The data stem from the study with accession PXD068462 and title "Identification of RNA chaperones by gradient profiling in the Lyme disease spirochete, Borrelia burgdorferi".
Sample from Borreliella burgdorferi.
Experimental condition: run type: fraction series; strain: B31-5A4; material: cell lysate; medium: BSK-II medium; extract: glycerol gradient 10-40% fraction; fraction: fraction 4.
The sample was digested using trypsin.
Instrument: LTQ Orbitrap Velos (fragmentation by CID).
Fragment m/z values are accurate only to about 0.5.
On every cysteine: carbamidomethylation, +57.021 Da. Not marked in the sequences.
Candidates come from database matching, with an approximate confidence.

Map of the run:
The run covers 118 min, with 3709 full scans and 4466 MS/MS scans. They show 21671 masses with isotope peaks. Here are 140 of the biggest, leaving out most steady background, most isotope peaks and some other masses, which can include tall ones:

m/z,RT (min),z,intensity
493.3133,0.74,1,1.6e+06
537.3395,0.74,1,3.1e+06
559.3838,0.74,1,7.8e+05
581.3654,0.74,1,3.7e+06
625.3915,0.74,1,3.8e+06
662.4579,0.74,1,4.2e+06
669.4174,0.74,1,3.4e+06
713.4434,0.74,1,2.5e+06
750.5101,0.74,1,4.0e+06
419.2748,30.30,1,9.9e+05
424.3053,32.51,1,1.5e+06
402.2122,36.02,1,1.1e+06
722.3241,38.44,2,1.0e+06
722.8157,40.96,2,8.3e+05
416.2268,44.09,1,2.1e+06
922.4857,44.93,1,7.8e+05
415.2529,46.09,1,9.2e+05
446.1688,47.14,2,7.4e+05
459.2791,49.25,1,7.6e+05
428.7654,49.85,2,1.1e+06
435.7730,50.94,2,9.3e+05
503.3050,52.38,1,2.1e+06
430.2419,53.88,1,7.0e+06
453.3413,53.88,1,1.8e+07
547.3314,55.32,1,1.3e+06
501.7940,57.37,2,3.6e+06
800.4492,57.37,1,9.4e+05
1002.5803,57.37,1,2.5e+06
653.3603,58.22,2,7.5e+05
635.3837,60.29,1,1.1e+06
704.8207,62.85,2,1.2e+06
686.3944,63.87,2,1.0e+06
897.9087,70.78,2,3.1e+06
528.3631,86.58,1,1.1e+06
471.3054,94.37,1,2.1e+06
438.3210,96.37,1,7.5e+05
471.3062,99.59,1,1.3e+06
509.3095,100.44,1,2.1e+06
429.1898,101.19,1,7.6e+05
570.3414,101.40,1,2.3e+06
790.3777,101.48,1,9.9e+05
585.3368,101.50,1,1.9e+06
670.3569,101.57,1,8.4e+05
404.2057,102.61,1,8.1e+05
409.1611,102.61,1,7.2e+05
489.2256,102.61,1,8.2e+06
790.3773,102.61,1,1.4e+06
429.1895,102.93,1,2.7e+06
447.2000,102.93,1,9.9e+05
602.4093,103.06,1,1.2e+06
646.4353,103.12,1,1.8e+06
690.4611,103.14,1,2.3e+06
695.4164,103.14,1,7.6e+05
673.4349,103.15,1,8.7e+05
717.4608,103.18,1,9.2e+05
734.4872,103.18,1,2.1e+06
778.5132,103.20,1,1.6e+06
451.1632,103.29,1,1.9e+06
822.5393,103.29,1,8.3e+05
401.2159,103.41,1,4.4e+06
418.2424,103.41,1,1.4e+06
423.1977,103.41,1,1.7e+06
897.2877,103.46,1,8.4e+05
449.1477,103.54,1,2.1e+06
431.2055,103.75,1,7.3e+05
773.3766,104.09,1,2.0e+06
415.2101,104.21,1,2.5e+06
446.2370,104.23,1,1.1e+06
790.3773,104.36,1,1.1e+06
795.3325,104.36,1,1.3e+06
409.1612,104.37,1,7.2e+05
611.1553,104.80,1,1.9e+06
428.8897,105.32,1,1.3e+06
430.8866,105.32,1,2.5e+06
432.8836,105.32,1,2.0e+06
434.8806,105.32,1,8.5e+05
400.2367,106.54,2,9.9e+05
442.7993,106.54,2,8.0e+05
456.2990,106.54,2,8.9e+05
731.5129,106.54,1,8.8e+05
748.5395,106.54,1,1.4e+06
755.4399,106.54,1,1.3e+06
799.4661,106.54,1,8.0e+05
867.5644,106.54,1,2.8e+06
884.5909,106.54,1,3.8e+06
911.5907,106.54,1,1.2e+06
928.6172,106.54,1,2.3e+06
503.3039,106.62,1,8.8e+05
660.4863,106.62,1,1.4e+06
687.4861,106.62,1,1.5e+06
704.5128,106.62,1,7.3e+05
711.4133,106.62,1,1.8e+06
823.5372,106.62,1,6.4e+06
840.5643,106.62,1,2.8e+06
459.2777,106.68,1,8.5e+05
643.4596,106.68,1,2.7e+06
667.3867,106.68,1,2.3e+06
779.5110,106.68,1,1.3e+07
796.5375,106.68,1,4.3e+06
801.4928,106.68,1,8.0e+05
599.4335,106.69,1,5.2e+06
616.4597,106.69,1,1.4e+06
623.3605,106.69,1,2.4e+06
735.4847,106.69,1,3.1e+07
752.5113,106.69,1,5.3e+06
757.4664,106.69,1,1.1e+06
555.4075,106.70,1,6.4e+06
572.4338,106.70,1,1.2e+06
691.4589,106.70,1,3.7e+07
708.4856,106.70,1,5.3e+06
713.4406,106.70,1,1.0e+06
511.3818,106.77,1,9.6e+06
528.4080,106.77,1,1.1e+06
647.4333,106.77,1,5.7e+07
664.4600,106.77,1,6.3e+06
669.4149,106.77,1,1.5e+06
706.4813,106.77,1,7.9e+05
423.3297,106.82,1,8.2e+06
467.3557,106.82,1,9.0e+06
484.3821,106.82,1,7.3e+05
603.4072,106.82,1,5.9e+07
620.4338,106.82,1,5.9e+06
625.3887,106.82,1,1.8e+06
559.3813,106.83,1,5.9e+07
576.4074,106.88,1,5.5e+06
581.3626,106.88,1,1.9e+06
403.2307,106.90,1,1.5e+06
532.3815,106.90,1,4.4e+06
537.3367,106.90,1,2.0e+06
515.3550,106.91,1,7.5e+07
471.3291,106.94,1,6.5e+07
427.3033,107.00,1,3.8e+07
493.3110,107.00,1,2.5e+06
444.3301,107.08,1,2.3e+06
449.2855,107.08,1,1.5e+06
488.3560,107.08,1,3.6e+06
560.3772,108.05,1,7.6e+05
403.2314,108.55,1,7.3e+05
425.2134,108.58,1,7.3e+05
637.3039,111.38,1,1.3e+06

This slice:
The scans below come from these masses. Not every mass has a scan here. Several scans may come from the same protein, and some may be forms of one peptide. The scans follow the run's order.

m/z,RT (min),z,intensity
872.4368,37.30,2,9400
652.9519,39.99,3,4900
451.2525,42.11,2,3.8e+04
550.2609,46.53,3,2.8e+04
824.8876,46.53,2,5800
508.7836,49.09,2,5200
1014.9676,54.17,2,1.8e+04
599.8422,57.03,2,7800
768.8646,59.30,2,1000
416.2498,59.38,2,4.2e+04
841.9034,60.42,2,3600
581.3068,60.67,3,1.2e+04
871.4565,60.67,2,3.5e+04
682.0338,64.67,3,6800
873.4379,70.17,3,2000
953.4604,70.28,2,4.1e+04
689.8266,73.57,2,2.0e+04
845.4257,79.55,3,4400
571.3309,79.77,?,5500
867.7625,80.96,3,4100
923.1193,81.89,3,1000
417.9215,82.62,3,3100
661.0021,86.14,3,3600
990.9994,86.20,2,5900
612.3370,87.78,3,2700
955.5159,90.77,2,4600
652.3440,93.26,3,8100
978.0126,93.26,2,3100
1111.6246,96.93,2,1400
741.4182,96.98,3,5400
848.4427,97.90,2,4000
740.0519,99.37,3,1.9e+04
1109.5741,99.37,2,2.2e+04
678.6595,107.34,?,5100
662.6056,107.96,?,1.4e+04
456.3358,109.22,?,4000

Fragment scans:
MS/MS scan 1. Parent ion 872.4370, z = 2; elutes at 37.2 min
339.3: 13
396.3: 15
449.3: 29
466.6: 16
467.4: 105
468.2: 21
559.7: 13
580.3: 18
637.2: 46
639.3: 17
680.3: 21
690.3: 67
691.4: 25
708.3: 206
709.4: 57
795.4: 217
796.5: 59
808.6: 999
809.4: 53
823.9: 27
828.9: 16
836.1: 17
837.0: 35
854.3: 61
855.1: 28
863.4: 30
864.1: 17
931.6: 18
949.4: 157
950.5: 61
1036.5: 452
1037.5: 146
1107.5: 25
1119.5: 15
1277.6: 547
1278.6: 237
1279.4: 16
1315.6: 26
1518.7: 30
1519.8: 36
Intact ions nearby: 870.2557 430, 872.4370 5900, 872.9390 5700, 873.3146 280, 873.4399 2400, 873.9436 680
Assignment: not identified

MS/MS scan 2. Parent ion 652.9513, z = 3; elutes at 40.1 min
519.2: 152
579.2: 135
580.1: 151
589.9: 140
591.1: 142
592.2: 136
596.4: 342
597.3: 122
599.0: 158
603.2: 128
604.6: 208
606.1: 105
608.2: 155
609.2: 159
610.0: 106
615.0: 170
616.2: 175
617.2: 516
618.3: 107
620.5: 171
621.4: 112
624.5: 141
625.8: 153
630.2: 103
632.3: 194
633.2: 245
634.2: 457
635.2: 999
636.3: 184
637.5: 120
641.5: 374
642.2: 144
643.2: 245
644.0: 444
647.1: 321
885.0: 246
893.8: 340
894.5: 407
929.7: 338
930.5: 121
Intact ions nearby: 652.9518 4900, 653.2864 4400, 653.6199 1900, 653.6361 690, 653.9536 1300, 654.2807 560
Assignment: no confident match

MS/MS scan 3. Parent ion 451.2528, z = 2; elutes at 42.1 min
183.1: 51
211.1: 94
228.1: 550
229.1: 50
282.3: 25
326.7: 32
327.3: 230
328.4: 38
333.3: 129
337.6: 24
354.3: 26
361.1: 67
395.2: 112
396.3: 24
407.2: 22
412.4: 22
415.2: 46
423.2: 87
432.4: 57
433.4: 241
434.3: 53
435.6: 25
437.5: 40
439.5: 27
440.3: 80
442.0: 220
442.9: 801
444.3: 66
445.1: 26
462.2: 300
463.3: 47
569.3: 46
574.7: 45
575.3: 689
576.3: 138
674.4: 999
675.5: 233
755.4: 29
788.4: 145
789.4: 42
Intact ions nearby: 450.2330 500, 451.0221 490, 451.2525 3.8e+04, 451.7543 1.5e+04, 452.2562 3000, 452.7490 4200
Assignment: LNVIEGEK
Match probability: 99%
Lower-ranked matches: n/a
Protein: RNA-binding protein KhpA (khpA, O51639)
Marked peaks: {"y6": 674.4, "y5": 575.3, "b2": 228.1, "y4": 462.2, "y6 isotope": 675.5, "b3": 327.3, "parent-H2O²⁺": 442.0, "y7": 788.4, "y5 isotope": 576.3, "y3": 333.3, "b2-NH3": 211.1, "b4-NH3": 423.2, "b4": 440.3, "y4-H2O": 444.3, "y4 isotope": 463.3, "b5": 569.3, "y7 isotope": 789.4, "b7": 755.4}

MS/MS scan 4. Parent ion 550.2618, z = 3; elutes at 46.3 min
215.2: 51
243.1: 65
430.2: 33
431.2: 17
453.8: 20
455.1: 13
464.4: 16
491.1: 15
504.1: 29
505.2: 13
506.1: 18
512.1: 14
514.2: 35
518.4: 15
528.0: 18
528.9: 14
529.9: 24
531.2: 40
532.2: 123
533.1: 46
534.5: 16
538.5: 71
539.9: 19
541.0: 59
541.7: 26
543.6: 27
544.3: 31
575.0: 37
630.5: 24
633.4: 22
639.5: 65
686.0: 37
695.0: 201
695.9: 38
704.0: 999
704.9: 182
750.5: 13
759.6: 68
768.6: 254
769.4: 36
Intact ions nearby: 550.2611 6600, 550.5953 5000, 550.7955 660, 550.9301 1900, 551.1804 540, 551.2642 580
Assignment: IEEELETTAEYHGK
Match probability: 99%
Lower-ranked matches: n/a
Protein: Enolase (eno, O51312)
Marked peaks: {"y12²⁺": 704.0, "y13²⁺": 768.6, "y12-H2O²⁺ or y12-NH3²⁺": 695.0, "y11²⁺": 639.5, "b2": 243.1, "a2": 215.2, "y10²⁺": 575.0, "parent-H2O³⁺": 544.3, "y4": 504.1, "y8²⁺": 453.8, "y4 isotope": 505.2}

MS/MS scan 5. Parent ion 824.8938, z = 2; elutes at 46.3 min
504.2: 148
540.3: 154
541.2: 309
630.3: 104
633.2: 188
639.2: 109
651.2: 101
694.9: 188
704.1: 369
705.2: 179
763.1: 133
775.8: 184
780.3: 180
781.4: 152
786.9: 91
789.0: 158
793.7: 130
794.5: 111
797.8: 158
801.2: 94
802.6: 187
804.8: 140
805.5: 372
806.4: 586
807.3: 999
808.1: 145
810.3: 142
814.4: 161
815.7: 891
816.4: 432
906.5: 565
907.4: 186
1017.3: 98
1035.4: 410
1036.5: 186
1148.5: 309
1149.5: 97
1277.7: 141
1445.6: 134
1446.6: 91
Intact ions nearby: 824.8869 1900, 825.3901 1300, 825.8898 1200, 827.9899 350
Assignment: IEEELETTAEYHGK
Match probability: 90%
Lower-ranked matches: n/a
Protein: Enolase (eno, O51312)
Marked peaks: {"parent-H2O²⁺": 815.7, "y8": 906.5, "y9": 1035.4, "y7": 805.5, "y6 or y12²⁺": 704.1, "y10": 1148.5, "y5": 633.2, "y12-H2O²⁺": 694.9, "y8 isotope": 907.4, "y9 isotope": 1036.5, "y4": 504.2, "y11": 1277.7, "b12": 1445.6, "y11²⁺": 639.2, "y11-H2O²⁺": 630.3, "y10 isotope": 1149.5, "b12 isotope": 1446.6}

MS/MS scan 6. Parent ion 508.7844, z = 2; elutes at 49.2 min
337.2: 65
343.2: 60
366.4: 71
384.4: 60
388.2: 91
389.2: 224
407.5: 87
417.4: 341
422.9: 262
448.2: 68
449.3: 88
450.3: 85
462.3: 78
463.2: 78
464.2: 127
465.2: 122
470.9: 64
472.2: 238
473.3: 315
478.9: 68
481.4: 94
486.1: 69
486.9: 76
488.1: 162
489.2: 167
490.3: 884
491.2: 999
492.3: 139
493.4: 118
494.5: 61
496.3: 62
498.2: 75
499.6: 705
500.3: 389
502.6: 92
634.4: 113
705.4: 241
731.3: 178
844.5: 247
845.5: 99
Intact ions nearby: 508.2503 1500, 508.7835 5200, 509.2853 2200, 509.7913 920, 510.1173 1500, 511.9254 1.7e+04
Assignment: ATIDQVELK
Match probability: 95%
Lower-ranked matches: n/a
Protein: Outer surface protein B (ospB, P17739)
Marked peaks: {"parent-H2O²⁺": 499.6, "y8²⁺": 473.3, "y7²⁺": 422.9, "y7": 844.5, "y3": 389.2, "y6": 731.3, "y4": 488.1, "y7 isotope": 845.5, "y6²⁺": 366.4}

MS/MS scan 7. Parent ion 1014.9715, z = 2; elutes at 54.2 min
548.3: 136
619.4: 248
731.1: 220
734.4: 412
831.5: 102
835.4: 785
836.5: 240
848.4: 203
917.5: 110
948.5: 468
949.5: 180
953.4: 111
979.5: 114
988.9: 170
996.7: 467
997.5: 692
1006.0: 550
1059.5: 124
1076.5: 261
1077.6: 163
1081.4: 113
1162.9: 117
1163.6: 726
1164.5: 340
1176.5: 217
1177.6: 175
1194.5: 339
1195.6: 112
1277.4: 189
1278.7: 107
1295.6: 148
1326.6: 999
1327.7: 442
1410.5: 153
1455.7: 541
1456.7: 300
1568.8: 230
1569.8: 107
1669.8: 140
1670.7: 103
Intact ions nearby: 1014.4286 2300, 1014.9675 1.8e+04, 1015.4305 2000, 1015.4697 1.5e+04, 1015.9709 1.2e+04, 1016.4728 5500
Assignment: SNGTTLEYSQITDADNATK
Match probability: 99%
Lower-ranked matches: n/a
Protein: Outer surface protein B (ospB, P17739)
Marked peaks: {"y12": 1326.6, "y8": 835.4, "y11": 1163.6, "parent-H2O²⁺": 1006.0, "y13": 1455.7, "y9": 948.5, "y12 isotope": 1327.7, "y7": 734.4, "y11 isotope": 1164.5, "b11": 1194.5, "y13 isotope": 1456.7, "y10": 1076.5, "y6": 619.4, "y8 isotope": 836.5, "y14": 1568.8, "b8-H2O": 848.4, "y9 isotope": 949.5, "y10 isotope": 1077.6, "b12": 1295.6, "y15": 1669.8, "y5": 548.3, "y10-NH3": 1059.5, "b10": 1081.4, "b11 isotope": 1195.6, "b9": 953.4, "b12-NH3": 1278.7, "y14 isotope": 1569.8, "y15 isotope": 1670.7}

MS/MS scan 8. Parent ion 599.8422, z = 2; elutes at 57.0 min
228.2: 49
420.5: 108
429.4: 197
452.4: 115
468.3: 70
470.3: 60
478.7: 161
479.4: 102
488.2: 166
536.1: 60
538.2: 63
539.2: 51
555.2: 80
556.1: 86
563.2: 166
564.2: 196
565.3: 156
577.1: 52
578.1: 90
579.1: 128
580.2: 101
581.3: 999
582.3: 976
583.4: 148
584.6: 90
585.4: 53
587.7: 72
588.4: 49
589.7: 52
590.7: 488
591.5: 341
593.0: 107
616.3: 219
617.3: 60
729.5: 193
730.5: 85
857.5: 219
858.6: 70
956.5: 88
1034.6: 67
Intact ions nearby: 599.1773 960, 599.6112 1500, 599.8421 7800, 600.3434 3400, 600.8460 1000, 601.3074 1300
Assignment: ELVQLQNNLK
Match probability: 95%
Lower-ranked matches: n/a
Protein: Lipoprotein, putative (BB_H37, O50692)
Marked peaks: {"parent-H2O²⁺": 590.7, "y7": 857.5, "y5": 616.3, "y7²⁺": 429.4, "y6": 729.5, "y4": 488.2, "y8²⁺": 478.7, "b5": 583.4, "b4-H2O": 452.4, "y8": 956.5, "y6 isotope": 730.5, "y7 isotope": 858.6, "b9-H2O": 1034.6, "y5 isotope": 617.3}

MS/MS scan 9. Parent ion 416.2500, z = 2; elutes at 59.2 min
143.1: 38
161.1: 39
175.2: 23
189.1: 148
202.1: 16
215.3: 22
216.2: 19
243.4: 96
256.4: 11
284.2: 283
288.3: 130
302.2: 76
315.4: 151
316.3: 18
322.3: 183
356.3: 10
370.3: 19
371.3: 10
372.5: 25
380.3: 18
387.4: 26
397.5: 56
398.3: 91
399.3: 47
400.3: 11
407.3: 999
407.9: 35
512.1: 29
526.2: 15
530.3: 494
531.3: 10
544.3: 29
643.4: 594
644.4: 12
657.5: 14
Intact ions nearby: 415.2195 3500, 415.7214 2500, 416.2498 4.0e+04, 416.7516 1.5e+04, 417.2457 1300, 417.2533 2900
Assignment: STILELR
Match probability: 95%
Lower-ranked matches: n/a
Protein: RNA-binding protein KhpA (khpA, O51639)
Marked peaks: {"parent-H2O²⁺": 407.3, "y5": 643.4, "y4": 530.3, "b3-H2O": 284.2, "y5²⁺": 322.3, "b2": 189.1, "y2": 288.3, "b3": 302.2, "a2": 161.1, "b5": 544.3, "a4": 387.4, "y1": 175.2, "y5 isotope": 644.4, "y4 isotope": 531.3}

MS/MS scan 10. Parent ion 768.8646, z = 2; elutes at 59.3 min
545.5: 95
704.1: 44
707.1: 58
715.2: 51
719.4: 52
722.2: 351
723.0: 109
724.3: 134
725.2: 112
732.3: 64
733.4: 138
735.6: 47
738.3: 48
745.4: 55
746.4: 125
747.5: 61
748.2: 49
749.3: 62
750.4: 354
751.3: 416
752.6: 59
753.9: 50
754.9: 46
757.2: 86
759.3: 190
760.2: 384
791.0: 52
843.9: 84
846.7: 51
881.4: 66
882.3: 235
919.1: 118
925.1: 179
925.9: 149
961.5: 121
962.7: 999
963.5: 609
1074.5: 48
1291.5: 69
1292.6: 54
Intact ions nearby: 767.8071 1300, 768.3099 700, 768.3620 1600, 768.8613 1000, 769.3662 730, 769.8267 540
Assignment: IMGCIDTAEQEIR selected as M+1
Match probability: 80%
Lower-ranked matches: n/a
Protein: Lipoprotein, putative (BB_H37, O50692), if the peptide is right
Marked peaks: {"parent-H2O²⁺": 759.3, "y8": 961.5, "y4": 545.5, "y11": 1291.5, "y6": 745.4, "y11 isotope": 1292.6, "y9": 1074.5}

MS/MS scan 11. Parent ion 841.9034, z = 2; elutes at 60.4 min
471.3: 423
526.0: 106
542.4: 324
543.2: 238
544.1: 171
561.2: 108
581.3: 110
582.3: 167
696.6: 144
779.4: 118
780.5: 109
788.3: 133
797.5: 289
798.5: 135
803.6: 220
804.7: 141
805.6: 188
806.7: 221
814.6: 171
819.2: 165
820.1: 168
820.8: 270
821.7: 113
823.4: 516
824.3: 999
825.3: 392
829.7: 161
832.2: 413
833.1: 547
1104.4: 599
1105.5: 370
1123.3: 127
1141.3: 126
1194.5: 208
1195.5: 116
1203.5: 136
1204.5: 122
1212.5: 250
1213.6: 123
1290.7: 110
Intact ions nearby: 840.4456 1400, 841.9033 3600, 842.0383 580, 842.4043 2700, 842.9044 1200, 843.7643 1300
Assignment: GYATSVGDEGGFAPNLK
Match probability: 90%
Lower-ranked matches: n/a
Protein: Enolase (eno, O51312)
Marked peaks: {"y11": 1104.4, "parent-H2O²⁺": 833.1, "y4": 471.3, "y11 isotope": 1105.5, "y5": 542.4, "b13": 1212.5, "y8": 803.6, "b13-H2O": 1194.5, "y14²⁺": 696.6, "y8 isotope": 804.7, "y12": 1203.5, "b12-H2O": 1123.3, "b13 isotope": 1213.6, "y12 isotope": 1204.5, "b13-H2O isotope": 1195.5, "y13": 1290.7, "b6-H2O": 561.2}

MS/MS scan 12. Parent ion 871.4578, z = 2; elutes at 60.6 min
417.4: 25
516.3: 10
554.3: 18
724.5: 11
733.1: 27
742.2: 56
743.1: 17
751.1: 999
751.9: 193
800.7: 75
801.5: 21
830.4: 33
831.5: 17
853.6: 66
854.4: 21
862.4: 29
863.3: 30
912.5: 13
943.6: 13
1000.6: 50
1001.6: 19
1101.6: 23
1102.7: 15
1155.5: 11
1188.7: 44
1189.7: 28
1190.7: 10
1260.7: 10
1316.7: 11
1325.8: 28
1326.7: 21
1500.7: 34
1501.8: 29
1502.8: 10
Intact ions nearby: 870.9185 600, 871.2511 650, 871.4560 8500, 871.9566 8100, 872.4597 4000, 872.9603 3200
Assignment: AAVPSGASTGINEAVELR
Match probability: 99%
Lower-ranked matches: n/a
Protein: Enolase (eno, O51312)
Marked peaks: {"y15²⁺": 751.1, "y16²⁺": 800.7, "y9": 1000.6, "y11": 1188.7, "y15": 1500.7, "y7": 830.4, "y15 isotope": 1501.8, "parent-H2O²⁺": 862.4, "b15": 1325.8, "y11 isotope": 1189.7, "y3": 417.4, "y10": 1101.6, "b15 isotope": 1326.7, "y9 isotope": 1001.6, "b7": 554.3, "y7 isotope": 831.5, "y10 isotope": 1102.7, "y8": 943.6, "b11": 912.5, "y4": 516.3}

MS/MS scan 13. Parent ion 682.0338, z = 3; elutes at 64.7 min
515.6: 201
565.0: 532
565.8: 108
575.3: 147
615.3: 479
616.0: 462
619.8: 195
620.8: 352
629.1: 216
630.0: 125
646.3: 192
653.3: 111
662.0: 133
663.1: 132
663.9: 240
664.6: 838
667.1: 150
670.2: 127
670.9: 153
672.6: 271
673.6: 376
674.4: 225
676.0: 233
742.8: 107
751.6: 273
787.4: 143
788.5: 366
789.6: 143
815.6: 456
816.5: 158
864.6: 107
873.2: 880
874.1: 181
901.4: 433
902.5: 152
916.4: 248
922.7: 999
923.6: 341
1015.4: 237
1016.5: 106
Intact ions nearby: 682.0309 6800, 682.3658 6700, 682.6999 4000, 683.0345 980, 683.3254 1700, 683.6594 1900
Assignment: SLVDKEDEVKLNVIEGEK
Match probability: 99%
Lower-ranked matches: n/a
Protein: RNA-binding protein KhpA (khpA, O51639)
Marked peaks: {"y16²⁺": 922.7, "y15²⁺": 873.2, "y10²⁺": 565.0, "y14²⁺": 815.6, "y8": 901.4, "y7": 788.5, "y13²⁺": 751.6, "b6": 672.6, "b8": 916.4, "b9": 1015.4, "b11²⁺": 629.1, "y9²⁺": 515.6, "y8 isotope": 902.5, "y5": 575.3, "b7": 787.4, "y7 isotope": 789.6, "y17³⁺": 653.3, "b9 isotope": 1016.5}

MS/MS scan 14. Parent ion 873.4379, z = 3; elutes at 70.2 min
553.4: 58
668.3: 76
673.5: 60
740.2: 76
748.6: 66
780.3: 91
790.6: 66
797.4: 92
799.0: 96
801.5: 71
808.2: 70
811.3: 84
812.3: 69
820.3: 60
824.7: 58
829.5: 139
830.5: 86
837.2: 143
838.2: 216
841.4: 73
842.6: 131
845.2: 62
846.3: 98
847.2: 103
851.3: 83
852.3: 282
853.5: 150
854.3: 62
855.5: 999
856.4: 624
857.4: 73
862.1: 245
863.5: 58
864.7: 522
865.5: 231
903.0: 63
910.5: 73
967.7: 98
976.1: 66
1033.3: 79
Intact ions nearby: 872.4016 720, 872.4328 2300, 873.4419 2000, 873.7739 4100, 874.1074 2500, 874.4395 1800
Assignment: QIIDSRGNPTVEADVILEDGTYGR
Match probability: 60%
Lower-ranked matches: n/a
Protein: Enolase (eno, O51312), if the peptide is right
Marked peaks: {"y7": 797.4, "y7-NH3": 780.3, "y6": 668.3, "y8": 910.5, "b18²⁺": 976.1, "y5": 553.4}

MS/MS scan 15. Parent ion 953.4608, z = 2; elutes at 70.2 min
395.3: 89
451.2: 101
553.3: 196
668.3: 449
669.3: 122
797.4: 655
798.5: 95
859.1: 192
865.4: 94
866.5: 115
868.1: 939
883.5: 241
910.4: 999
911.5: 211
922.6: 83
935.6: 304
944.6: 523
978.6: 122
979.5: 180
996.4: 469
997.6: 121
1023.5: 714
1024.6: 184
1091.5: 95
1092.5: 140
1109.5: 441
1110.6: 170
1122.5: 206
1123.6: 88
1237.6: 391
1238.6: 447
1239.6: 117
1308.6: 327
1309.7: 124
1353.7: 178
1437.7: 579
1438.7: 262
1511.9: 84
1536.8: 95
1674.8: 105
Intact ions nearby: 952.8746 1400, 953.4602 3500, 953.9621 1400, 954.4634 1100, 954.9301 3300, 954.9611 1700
Assignment: GNPTVEADVILEDGTYGR
Match probability: 99%
Lower-ranked matches: n/a
Protein: Enolase (eno, O51312)
Marked peaks: {"y8": 910.4, "y16²⁺": 868.1, "y9": 1023.5, "y7": 797.4, "y13": 1437.7, "parent-H2O²⁺": 944.6, "b10": 996.4, "y6": 668.3, "b12": 1238.6, "b11": 1109.5, "y11": 1237.6, "y12": 1308.6, "y13 isotope": 1438.7, "b9": 883.5, "y8 isotope": 911.5, "y10": 1122.5, "y5": 553.3, "y16-H2O²⁺": 859.1, "y9 isotope": 1024.6, "b10-NH3": 979.5, "b13": 1353.7, "b11 isotope": 1110.6, "b11-NH3": 1092.5, "y12 isotope": 1309.7, "b10-H2O": 978.6, "b7": 669.3, "b10 isotope": 997.6, "b12 isotope": 1239.6, "b9-NH3": 866.5, "b16": 1674.8, "b5-H2O": 451.2, "y14": 1536.8, "b11-H2O": 1091.5, "y7 isotope": 798.5, "b9-H2O": 865.4, "y3": 395.3, "y10 isotope": 1123.6, "b15": 1511.9}

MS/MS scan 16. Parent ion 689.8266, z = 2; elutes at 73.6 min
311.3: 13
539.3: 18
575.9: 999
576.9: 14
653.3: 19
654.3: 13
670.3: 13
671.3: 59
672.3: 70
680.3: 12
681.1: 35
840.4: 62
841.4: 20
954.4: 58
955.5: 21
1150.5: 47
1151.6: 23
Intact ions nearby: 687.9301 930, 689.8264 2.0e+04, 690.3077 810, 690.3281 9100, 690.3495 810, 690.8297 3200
Assignment: not identified

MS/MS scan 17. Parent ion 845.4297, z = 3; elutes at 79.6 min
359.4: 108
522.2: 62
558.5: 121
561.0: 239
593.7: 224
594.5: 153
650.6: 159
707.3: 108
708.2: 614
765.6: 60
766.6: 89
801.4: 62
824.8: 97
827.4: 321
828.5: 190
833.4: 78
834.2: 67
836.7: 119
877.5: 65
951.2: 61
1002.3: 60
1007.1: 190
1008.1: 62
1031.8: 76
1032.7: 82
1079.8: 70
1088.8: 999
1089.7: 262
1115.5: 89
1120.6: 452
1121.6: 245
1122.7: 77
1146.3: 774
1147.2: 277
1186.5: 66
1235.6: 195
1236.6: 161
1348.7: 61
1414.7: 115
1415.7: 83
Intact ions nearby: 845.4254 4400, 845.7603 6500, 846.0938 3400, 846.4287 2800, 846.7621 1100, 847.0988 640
Assignment: AGYEPGKDIAIALDPATSELYDPK
Match probability: 90%
Lower-ranked matches: n/a
Protein: Enolase (eno, O51312)
Marked peaks: {"b21²⁺": 1088.8, "b22²⁺": 1146.3, "b14²⁺": 708.2, "y10": 1120.6, "y10 isotope": 1121.6, "y10²⁺": 561.0, "b12²⁺": 593.7, "y11": 1235.6, "b20²⁺": 1007.1, "y11 isotope": 1236.6, "b13²⁺": 650.6, "b11²⁺": 558.5, "b14": 1414.7, "y3": 359.4, "b11": 1115.5, "b14 isotope": 1415.7, "b21-H2O²⁺": 1079.8, "b12": 1186.5, "y4": 522.2, "b8-NH3": 801.4, "y12": 1348.7}

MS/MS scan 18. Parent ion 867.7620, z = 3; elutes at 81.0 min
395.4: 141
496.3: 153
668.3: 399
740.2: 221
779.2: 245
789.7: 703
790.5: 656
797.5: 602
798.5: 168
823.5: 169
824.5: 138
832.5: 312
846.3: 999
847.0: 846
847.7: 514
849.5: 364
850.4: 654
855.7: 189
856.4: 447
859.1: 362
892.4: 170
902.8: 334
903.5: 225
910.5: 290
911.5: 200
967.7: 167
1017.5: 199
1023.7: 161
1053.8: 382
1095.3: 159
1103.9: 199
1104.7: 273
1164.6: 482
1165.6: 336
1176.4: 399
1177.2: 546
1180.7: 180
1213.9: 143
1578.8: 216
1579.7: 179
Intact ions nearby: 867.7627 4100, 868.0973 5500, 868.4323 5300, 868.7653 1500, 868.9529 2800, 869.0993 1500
Compared with scan 15, the neutral mass is about 695.36 Da heavier. Recurring here: scan 15's y3, y6, y7, y8 and y9. Moved by the same mass: scan 15's b9 to 1578.8 (b15 here).
Assignment: (pyro)-QIIDSRGNPTVEADVILEDGTYGR
Match probability: 90%
Lower-ranked matches: n/a
Protein: Enolase (eno, O51312)
Marked peaks: {"b16²⁺": 846.3, "b15²⁺": 789.7, "b8-NH3": 850.4, "y7": 797.5, "b11": 1164.6, "y6": 668.3, "b20²⁺": 1053.8, "b8-H2O": 849.5, "b11 isotope": 1165.6, "b17²⁺": 902.8, "y8": 910.5, "b14²⁺": 740.2, "b15": 1578.8, "y8 isotope": 911.5, "b21²⁺": 1103.9, "b15 isotope": 1579.7, "y8-H2O": 892.4, "y7 isotope": 798.5, "b18²⁺": 967.7, "y9": 1023.7, "b21-H2O²⁺": 1095.3, "y4": 496.3, "b23²⁺": 1213.9, "y3": 395.4}

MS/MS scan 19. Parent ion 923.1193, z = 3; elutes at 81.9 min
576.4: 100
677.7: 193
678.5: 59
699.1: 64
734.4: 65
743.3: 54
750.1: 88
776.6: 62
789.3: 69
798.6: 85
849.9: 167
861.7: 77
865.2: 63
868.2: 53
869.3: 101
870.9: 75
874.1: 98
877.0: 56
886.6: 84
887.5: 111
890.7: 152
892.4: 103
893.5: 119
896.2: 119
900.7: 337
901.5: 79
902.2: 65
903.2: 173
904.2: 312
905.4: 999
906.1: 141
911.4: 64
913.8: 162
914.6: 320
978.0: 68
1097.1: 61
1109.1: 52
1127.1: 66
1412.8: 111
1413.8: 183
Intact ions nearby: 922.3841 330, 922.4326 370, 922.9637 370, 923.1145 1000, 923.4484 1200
Assignment: none found

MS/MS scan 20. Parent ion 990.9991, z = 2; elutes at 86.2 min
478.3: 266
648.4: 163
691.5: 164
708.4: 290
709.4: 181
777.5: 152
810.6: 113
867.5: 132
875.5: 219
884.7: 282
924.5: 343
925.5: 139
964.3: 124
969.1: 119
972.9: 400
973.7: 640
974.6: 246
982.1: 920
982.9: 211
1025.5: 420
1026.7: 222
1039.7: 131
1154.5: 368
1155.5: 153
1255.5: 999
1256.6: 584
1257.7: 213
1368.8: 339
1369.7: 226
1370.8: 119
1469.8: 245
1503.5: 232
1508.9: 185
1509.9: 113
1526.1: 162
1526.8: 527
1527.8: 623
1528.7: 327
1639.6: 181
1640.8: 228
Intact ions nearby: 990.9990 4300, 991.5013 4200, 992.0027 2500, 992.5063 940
Assignment: VNQIGTLTETFEAVEMAK
Match probability: 99%
Lower-ranked matches: n/a
Protein: Enolase (eno, O51312)
Marked peaks: {"y11": 1255.5, "parent-H2O²⁺": 982.1, "y14 isotope": 1527.8, "y11 isotope": 1256.6, "y14": 1526.8, "y9": 1025.5, "y10": 1154.5, "y8": 924.5, "y12": 1368.8, "b7-H2O": 708.4, "y16²⁺": 884.7, "y4": 478.3, "y13": 1469.8, "y12 isotope": 1369.7, "y9 isotope": 1026.7, "y16-H2O²⁺": 875.5, "y14-H2O": 1508.9, "y15": 1639.6, "y6": 648.4, "y10 isotope": 1155.5, "y7": 777.5, "y8 isotope": 925.5, "b10-H2O": 1039.7, "y14-H2O isotope": 1509.9, "b8-NH3": 810.6}

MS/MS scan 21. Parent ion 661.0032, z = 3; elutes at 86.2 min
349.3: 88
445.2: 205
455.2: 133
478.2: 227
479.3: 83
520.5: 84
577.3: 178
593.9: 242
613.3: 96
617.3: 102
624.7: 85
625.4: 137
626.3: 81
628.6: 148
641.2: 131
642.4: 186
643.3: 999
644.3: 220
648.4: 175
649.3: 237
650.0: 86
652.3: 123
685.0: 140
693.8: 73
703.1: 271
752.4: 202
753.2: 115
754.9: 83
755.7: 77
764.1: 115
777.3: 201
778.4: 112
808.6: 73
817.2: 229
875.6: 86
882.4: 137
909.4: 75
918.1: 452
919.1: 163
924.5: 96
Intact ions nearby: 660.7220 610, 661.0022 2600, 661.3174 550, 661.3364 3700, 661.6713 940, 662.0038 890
Same neutral mass as scan 20, in a different charge state and at about the same time. Shared peaks include that scan's y4, y6, y7 and y8.
Assignment: VNQIGTLTETFEAVEMAK
Match probability: 99%
Lower-ranked matches: n/a
Protein: Enolase (eno, O51312)
Marked peaks: {"b17²⁺": 918.1, "b13²⁺": 703.1, "b11-H2O²⁺": 593.9, "y4": 478.2, "b14²⁺": 752.4, "y7": 777.3, "y5": 577.3, "y6": 648.4, "y11²⁺": 628.6, "y12²⁺": 685.0, "b16²⁺": 882.4, "b4": 455.2, "y14²⁺": 764.1, "y7 isotope": 778.4, "b6": 613.3, "y8": 924.5, "y4 isotope": 479.3, "b13-H2O²⁺": 693.8}

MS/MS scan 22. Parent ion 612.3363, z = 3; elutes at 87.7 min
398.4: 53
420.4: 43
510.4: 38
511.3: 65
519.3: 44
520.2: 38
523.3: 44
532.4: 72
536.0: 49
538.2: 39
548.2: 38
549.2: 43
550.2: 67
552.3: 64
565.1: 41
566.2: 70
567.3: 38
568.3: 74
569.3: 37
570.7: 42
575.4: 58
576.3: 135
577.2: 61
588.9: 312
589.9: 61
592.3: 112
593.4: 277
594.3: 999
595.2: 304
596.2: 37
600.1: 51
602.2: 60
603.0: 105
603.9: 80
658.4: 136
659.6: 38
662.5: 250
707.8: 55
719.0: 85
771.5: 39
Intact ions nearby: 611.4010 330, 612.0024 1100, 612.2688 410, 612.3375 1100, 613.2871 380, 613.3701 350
Assignment: GIQVLFLDNDSLVSVSK selected as M+1
Match probability: 90%
Lower-ranked matches: n/a
Protein: DNA gyrase subunit A (gyrA, O51396)
Marked peaks: {"y11²⁺": 588.9, "y12²⁺": 662.5, "b6 or b12²⁺": 658.4, "y13²⁺": 719.0, "b5": 511.3, "y5": 519.3, "b7": 771.5}

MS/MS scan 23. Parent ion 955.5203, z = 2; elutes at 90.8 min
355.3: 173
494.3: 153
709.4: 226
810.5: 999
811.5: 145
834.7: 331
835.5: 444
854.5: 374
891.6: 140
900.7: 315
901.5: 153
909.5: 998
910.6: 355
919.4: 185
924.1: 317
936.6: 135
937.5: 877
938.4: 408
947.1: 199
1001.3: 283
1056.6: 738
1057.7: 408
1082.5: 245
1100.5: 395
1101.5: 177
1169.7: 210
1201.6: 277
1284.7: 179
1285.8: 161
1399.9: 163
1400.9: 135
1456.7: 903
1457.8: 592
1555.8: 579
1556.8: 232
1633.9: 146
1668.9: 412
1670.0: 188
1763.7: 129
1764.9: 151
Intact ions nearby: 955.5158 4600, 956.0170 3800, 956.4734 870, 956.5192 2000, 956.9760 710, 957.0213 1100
Assignment: IQLVGDDLFVTNTSFLK
Match probability: 99%
Lower-ranked matches: n/a
Protein: Enolase (eno, O51312)
Marked peaks: {"y7": 810.5, "y8": 909.5, "y13": 1456.7, "y9": 1056.6, "y13 isotope": 1457.8, "y14": 1555.8, "y15": 1668.9, "y9 isotope": 1057.7, "b10": 1100.5, "b8": 854.5, "y8 isotope": 910.6, "b11": 1201.6, "b10-H2O": 1082.5, "y14 isotope": 1556.8, "y6": 709.4, "y10": 1169.7, "y15 isotope": 1670.0, "y11": 1284.7, "b10 isotope": 1101.5, "b3": 355.3, "y11 isotope": 1285.8, "y4 or b5-NH3": 494.3, "b15-NH3": 1633.9, "y7 isotope": 811.5}

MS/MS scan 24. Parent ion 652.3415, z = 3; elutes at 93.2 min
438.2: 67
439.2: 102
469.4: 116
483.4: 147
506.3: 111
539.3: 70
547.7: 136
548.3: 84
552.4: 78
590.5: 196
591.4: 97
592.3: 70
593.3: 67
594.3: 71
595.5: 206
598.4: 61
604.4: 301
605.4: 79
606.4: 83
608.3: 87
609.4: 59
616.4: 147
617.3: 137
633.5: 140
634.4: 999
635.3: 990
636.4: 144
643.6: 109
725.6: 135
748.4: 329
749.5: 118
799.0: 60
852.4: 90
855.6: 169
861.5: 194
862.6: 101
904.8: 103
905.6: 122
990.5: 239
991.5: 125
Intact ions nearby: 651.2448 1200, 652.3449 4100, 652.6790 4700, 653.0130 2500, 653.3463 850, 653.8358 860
Assignment: MKEYGNEIELIEFIVK
Match probability: 99%
Lower-ranked matches: n/a
Protein: RNA-binding protein KhpA (khpA, O51639)
Marked peaks: {"y5": 635.3, "y6": 748.4, "b10²⁺": 604.4, "y8": 990.5, "y7": 861.5, "b14²⁺": 855.6, "b8²⁺": 483.4, "y5 isotope": 636.4, "b9²⁺": 547.7, "b12²⁺": 725.6, "y8 isotope": 991.5, "y6 isotope": 749.5, "y4": 506.3, "b15²⁺": 904.8, "y7 isotope": 862.6, "b7": 852.4, "b13²⁺": 799.0}

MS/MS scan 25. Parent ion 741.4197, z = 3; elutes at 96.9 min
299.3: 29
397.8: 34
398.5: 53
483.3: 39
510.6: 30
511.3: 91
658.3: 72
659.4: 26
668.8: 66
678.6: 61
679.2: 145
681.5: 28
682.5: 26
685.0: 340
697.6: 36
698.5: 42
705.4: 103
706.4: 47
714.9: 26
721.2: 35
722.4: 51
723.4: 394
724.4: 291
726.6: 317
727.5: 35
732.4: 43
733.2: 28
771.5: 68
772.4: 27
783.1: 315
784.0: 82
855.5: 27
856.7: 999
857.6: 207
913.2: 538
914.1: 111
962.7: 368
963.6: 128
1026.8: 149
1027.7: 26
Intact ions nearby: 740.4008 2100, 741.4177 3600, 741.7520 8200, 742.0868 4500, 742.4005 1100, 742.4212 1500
Assignment: GIQVLFLDNDSLVSVSKFIK
Match probability: 90%
Lower-ranked matches: n/a
Protein: DNA gyrase subunit A (gyrA, O51396)
Marked peaks: {"y15²⁺": 856.7, "y16²⁺": 913.2, "y17²⁺": 962.7, "y18³⁺": 685.0, "y13²⁺": 726.6, "y14²⁺": 783.1, "y18²⁺": 1026.8, "b5": 511.3, "b7": 771.5, "y12²⁺": 668.8, "a5": 483.3, "b3": 299.3, "b7 isotope": 772.4}

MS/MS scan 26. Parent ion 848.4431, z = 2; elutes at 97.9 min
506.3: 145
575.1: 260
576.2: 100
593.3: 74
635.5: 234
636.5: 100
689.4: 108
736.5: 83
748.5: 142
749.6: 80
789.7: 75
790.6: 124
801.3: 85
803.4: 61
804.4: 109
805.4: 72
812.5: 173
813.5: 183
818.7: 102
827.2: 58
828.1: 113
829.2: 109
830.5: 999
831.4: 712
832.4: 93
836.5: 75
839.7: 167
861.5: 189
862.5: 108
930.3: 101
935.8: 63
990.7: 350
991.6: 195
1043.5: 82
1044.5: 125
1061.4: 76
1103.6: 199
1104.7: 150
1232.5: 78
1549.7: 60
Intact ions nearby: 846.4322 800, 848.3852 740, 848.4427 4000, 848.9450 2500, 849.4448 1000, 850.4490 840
Compared with scan 24, the neutral mass is about 259.13 Da lighter. Recurring here: that scan's y4, y5, y6, y7 and y8. Shifted by that mass: scan 24's b7 to 593.3 (b5 here).
Assignment: EYGNEIELIEFIVK
Match probability: 99%
Lower-ranked matches: n/a
Protein: RNA-binding protein KhpA (khpA, O51639)
Marked peaks: {"y8": 990.7, "b5-H2O": 575.1, "y5": 635.5, "y9": 1103.6, "y8 isotope": 991.6, "y7": 861.5, "parent-H2O²⁺": 839.7, "y9 isotope": 1104.7, "y4": 506.3, "y6": 748.5, "b9-NH3": 1044.5, "y7 isotope": 862.5, "b6-NH3": 689.4, "b8-H2O": 930.3, "y5 isotope": 636.5, "b9-H2O": 1043.5, "y6 isotope": 749.6, "b9": 1061.4, "b5": 593.3, "b13": 1549.7}

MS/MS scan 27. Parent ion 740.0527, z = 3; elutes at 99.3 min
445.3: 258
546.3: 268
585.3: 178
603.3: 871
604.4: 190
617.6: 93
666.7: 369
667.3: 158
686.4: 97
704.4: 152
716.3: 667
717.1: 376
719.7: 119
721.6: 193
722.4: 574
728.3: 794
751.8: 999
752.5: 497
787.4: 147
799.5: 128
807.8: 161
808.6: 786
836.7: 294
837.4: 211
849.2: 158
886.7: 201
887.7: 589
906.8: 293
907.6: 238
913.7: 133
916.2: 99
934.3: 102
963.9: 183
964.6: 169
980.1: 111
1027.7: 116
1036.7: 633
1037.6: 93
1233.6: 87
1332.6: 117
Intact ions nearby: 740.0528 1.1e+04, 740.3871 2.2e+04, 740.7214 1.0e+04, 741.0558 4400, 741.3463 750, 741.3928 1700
Assignment: SGETEDTTIADLVVALGTGQIK
Match probability: 90%
Lower-ranked matches: n/a
Protein: Enolase (eno, O51312)
Marked peaks: {"b15²⁺": 751.8, "y6": 603.3, "b16²⁺": 808.6, "b14²⁺ or y7": 716.3, "b21²⁺": 1036.7, "b18²⁺": 887.7, "b13²⁺": 666.7, "y5": 546.3, "y4": 445.3, "y6 isotope": 604.4, "y6-H2O": 585.3, "y17-H2O²⁺": 849.2, "y8": 787.4, "y18-H2O²⁺": 913.7, "b16-H2O²⁺": 799.5, "b13": 1332.6, "b21-H2O²⁺": 1027.7, "b20²⁺": 980.1, "b9": 934.3, "b19²⁺": 916.2, "b12²⁺": 617.6, "b12": 1233.6}

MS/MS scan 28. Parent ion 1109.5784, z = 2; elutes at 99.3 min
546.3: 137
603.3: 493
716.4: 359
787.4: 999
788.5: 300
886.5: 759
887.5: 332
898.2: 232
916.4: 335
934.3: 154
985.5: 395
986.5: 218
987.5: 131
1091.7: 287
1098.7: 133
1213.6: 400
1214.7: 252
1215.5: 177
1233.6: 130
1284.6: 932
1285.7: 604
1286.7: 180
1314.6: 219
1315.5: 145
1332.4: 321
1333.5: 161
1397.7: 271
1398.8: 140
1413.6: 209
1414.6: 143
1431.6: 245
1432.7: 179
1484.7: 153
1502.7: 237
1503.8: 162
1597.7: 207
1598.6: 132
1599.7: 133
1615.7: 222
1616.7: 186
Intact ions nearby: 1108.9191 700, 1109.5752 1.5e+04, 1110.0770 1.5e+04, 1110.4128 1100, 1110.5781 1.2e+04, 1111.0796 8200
The same neutral mass as scan 27, at another charge and at about the same time. Recurring here: that scan's b9, b12, b13, y5, y6 and y8.
Assignment: SGETEDTTIADLVVALGTGQIK
Match probability: 99%
Lower-ranked matches: n/a
Protein: Enolase (eno, O51312)
Marked peaks: {"y8": 787.4, "y13": 1284.6, "y9": 886.5, "y13 isotope": 1285.7, "y6": 603.3, "y12": 1213.6, "y10": 985.5, "y7": 716.4, "y9 isotope": 887.5, "b13": 1332.4, "y8 isotope": 788.5, "y14": 1397.7, "y12 isotope": 1214.7, "b14": 1431.6, "b15": 1502.7, "b16": 1615.7, "b13-H2O": 1314.6, "y10 isotope": 986.5, "b14-H2O": 1413.6, "b16-H2O": 1597.7, "b16 isotope": 1616.7, "b14 isotope": 1432.7, "b15 isotope": 1503.8, "b13 isotope": 1333.5, "b9": 934.3, "b15-H2O": 1484.7, "b13-H2O isotope": 1315.5, "b14-H2O isotope": 1414.6, "y14 isotope": 1398.8, "y5": 546.3, "y11": 1098.7, "b16-H2O isotope": 1598.6, "b12": 1233.6}

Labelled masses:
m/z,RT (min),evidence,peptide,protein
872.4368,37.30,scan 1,unknown,-
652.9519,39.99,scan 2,unknown,-
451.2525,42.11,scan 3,LNVIEGEK,khpA
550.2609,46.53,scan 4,IEEELETTAEYHGK,eno
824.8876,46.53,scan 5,IEEELETTAEYHGK,eno
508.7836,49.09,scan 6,ATIDQVELK,ospB
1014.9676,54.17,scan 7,SNGTTLEYSQITDADNATK,ospB
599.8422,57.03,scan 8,ELVQLQNNLK,"Lipoprotein, putative (O50692)"
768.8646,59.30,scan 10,IMGCIDTAEQEIR selected as M+1 (uncertain),"Lipoprotein, putative (O50692), if the peptide is right"
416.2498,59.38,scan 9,STILELR,khpA
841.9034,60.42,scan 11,GYATSVGDEGGFAPNLK,eno
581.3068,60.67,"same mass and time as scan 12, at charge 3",AAVPSGASTGINEAVELR,eno
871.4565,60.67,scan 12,AAVPSGASTGINEAVELR,eno
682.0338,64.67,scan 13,SLVDKEDEVKLNVIEGEK,khpA
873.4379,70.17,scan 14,QIIDSRGNPTVEADVILEDGTYGR (uncertain),"eno, if the peptide is right"
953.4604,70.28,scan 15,GNPTVEADVILEDGTYGR,eno
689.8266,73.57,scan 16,unknown,-
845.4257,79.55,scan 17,AGYEPGKDIAIALDPATSELYDPK,eno
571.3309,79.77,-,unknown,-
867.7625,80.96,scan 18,(pyro)-QIIDSRGNPTVEADVILEDGTYGR,eno
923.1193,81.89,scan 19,unknown,-
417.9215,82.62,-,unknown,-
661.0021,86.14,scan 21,VNQIGTLTETFEAVEMAK,eno
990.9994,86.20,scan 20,VNQIGTLTETFEAVEMAK,eno
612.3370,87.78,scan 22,GIQVLFLDNDSLVSVSK selected as M+1,gyrA
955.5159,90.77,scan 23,IQLVGDDLFVTNTSFLK,eno
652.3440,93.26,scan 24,MKEYGNEIELIEFIVK,khpA
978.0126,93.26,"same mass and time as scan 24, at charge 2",MKEYGNEIELIEFIVK,khpA
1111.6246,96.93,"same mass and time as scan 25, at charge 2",GIQVLFLDNDSLVSVSKFIK,gyrA
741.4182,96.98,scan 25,GIQVLFLDNDSLVSVSKFIK,gyrA
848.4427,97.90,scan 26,EYGNEIELIEFIVK,khpA
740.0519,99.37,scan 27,SGETEDTTIADLVVALGTGQIK,eno
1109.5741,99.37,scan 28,SGETEDTTIADLVVALGTGQIK,eno
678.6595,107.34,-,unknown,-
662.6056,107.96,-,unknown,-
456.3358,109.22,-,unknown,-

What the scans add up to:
- Scans 3, 9, 13, 24 and 26: 5 peptides of RNA-binding protein KhpA (khpA, O51639). These scans cover residues 1-41 of its 82 residues.
- Scans 4, 5, 11, 12, 15, 17, 18, 20, 21, 23, 27 and 28: 9 peptides of Enolase (eno, O51312). These scans cover residues 12-53, 198-214, 230-253, 311-327, 342-359, 371-392 and 411-424 of its 433 residues. Scan 14 may belong here too.
- Scans 6 and 7: 2 peptides of Outer surface protein B (ospB, P17739). These scans cover residues 81-89 and 163-181 of its 296 residues.
- Scans 22 and 25: 2 peptides of DNA gyrase subunit A (gyrA, O51396). These scans cover residues 791-810 of its 810 residues.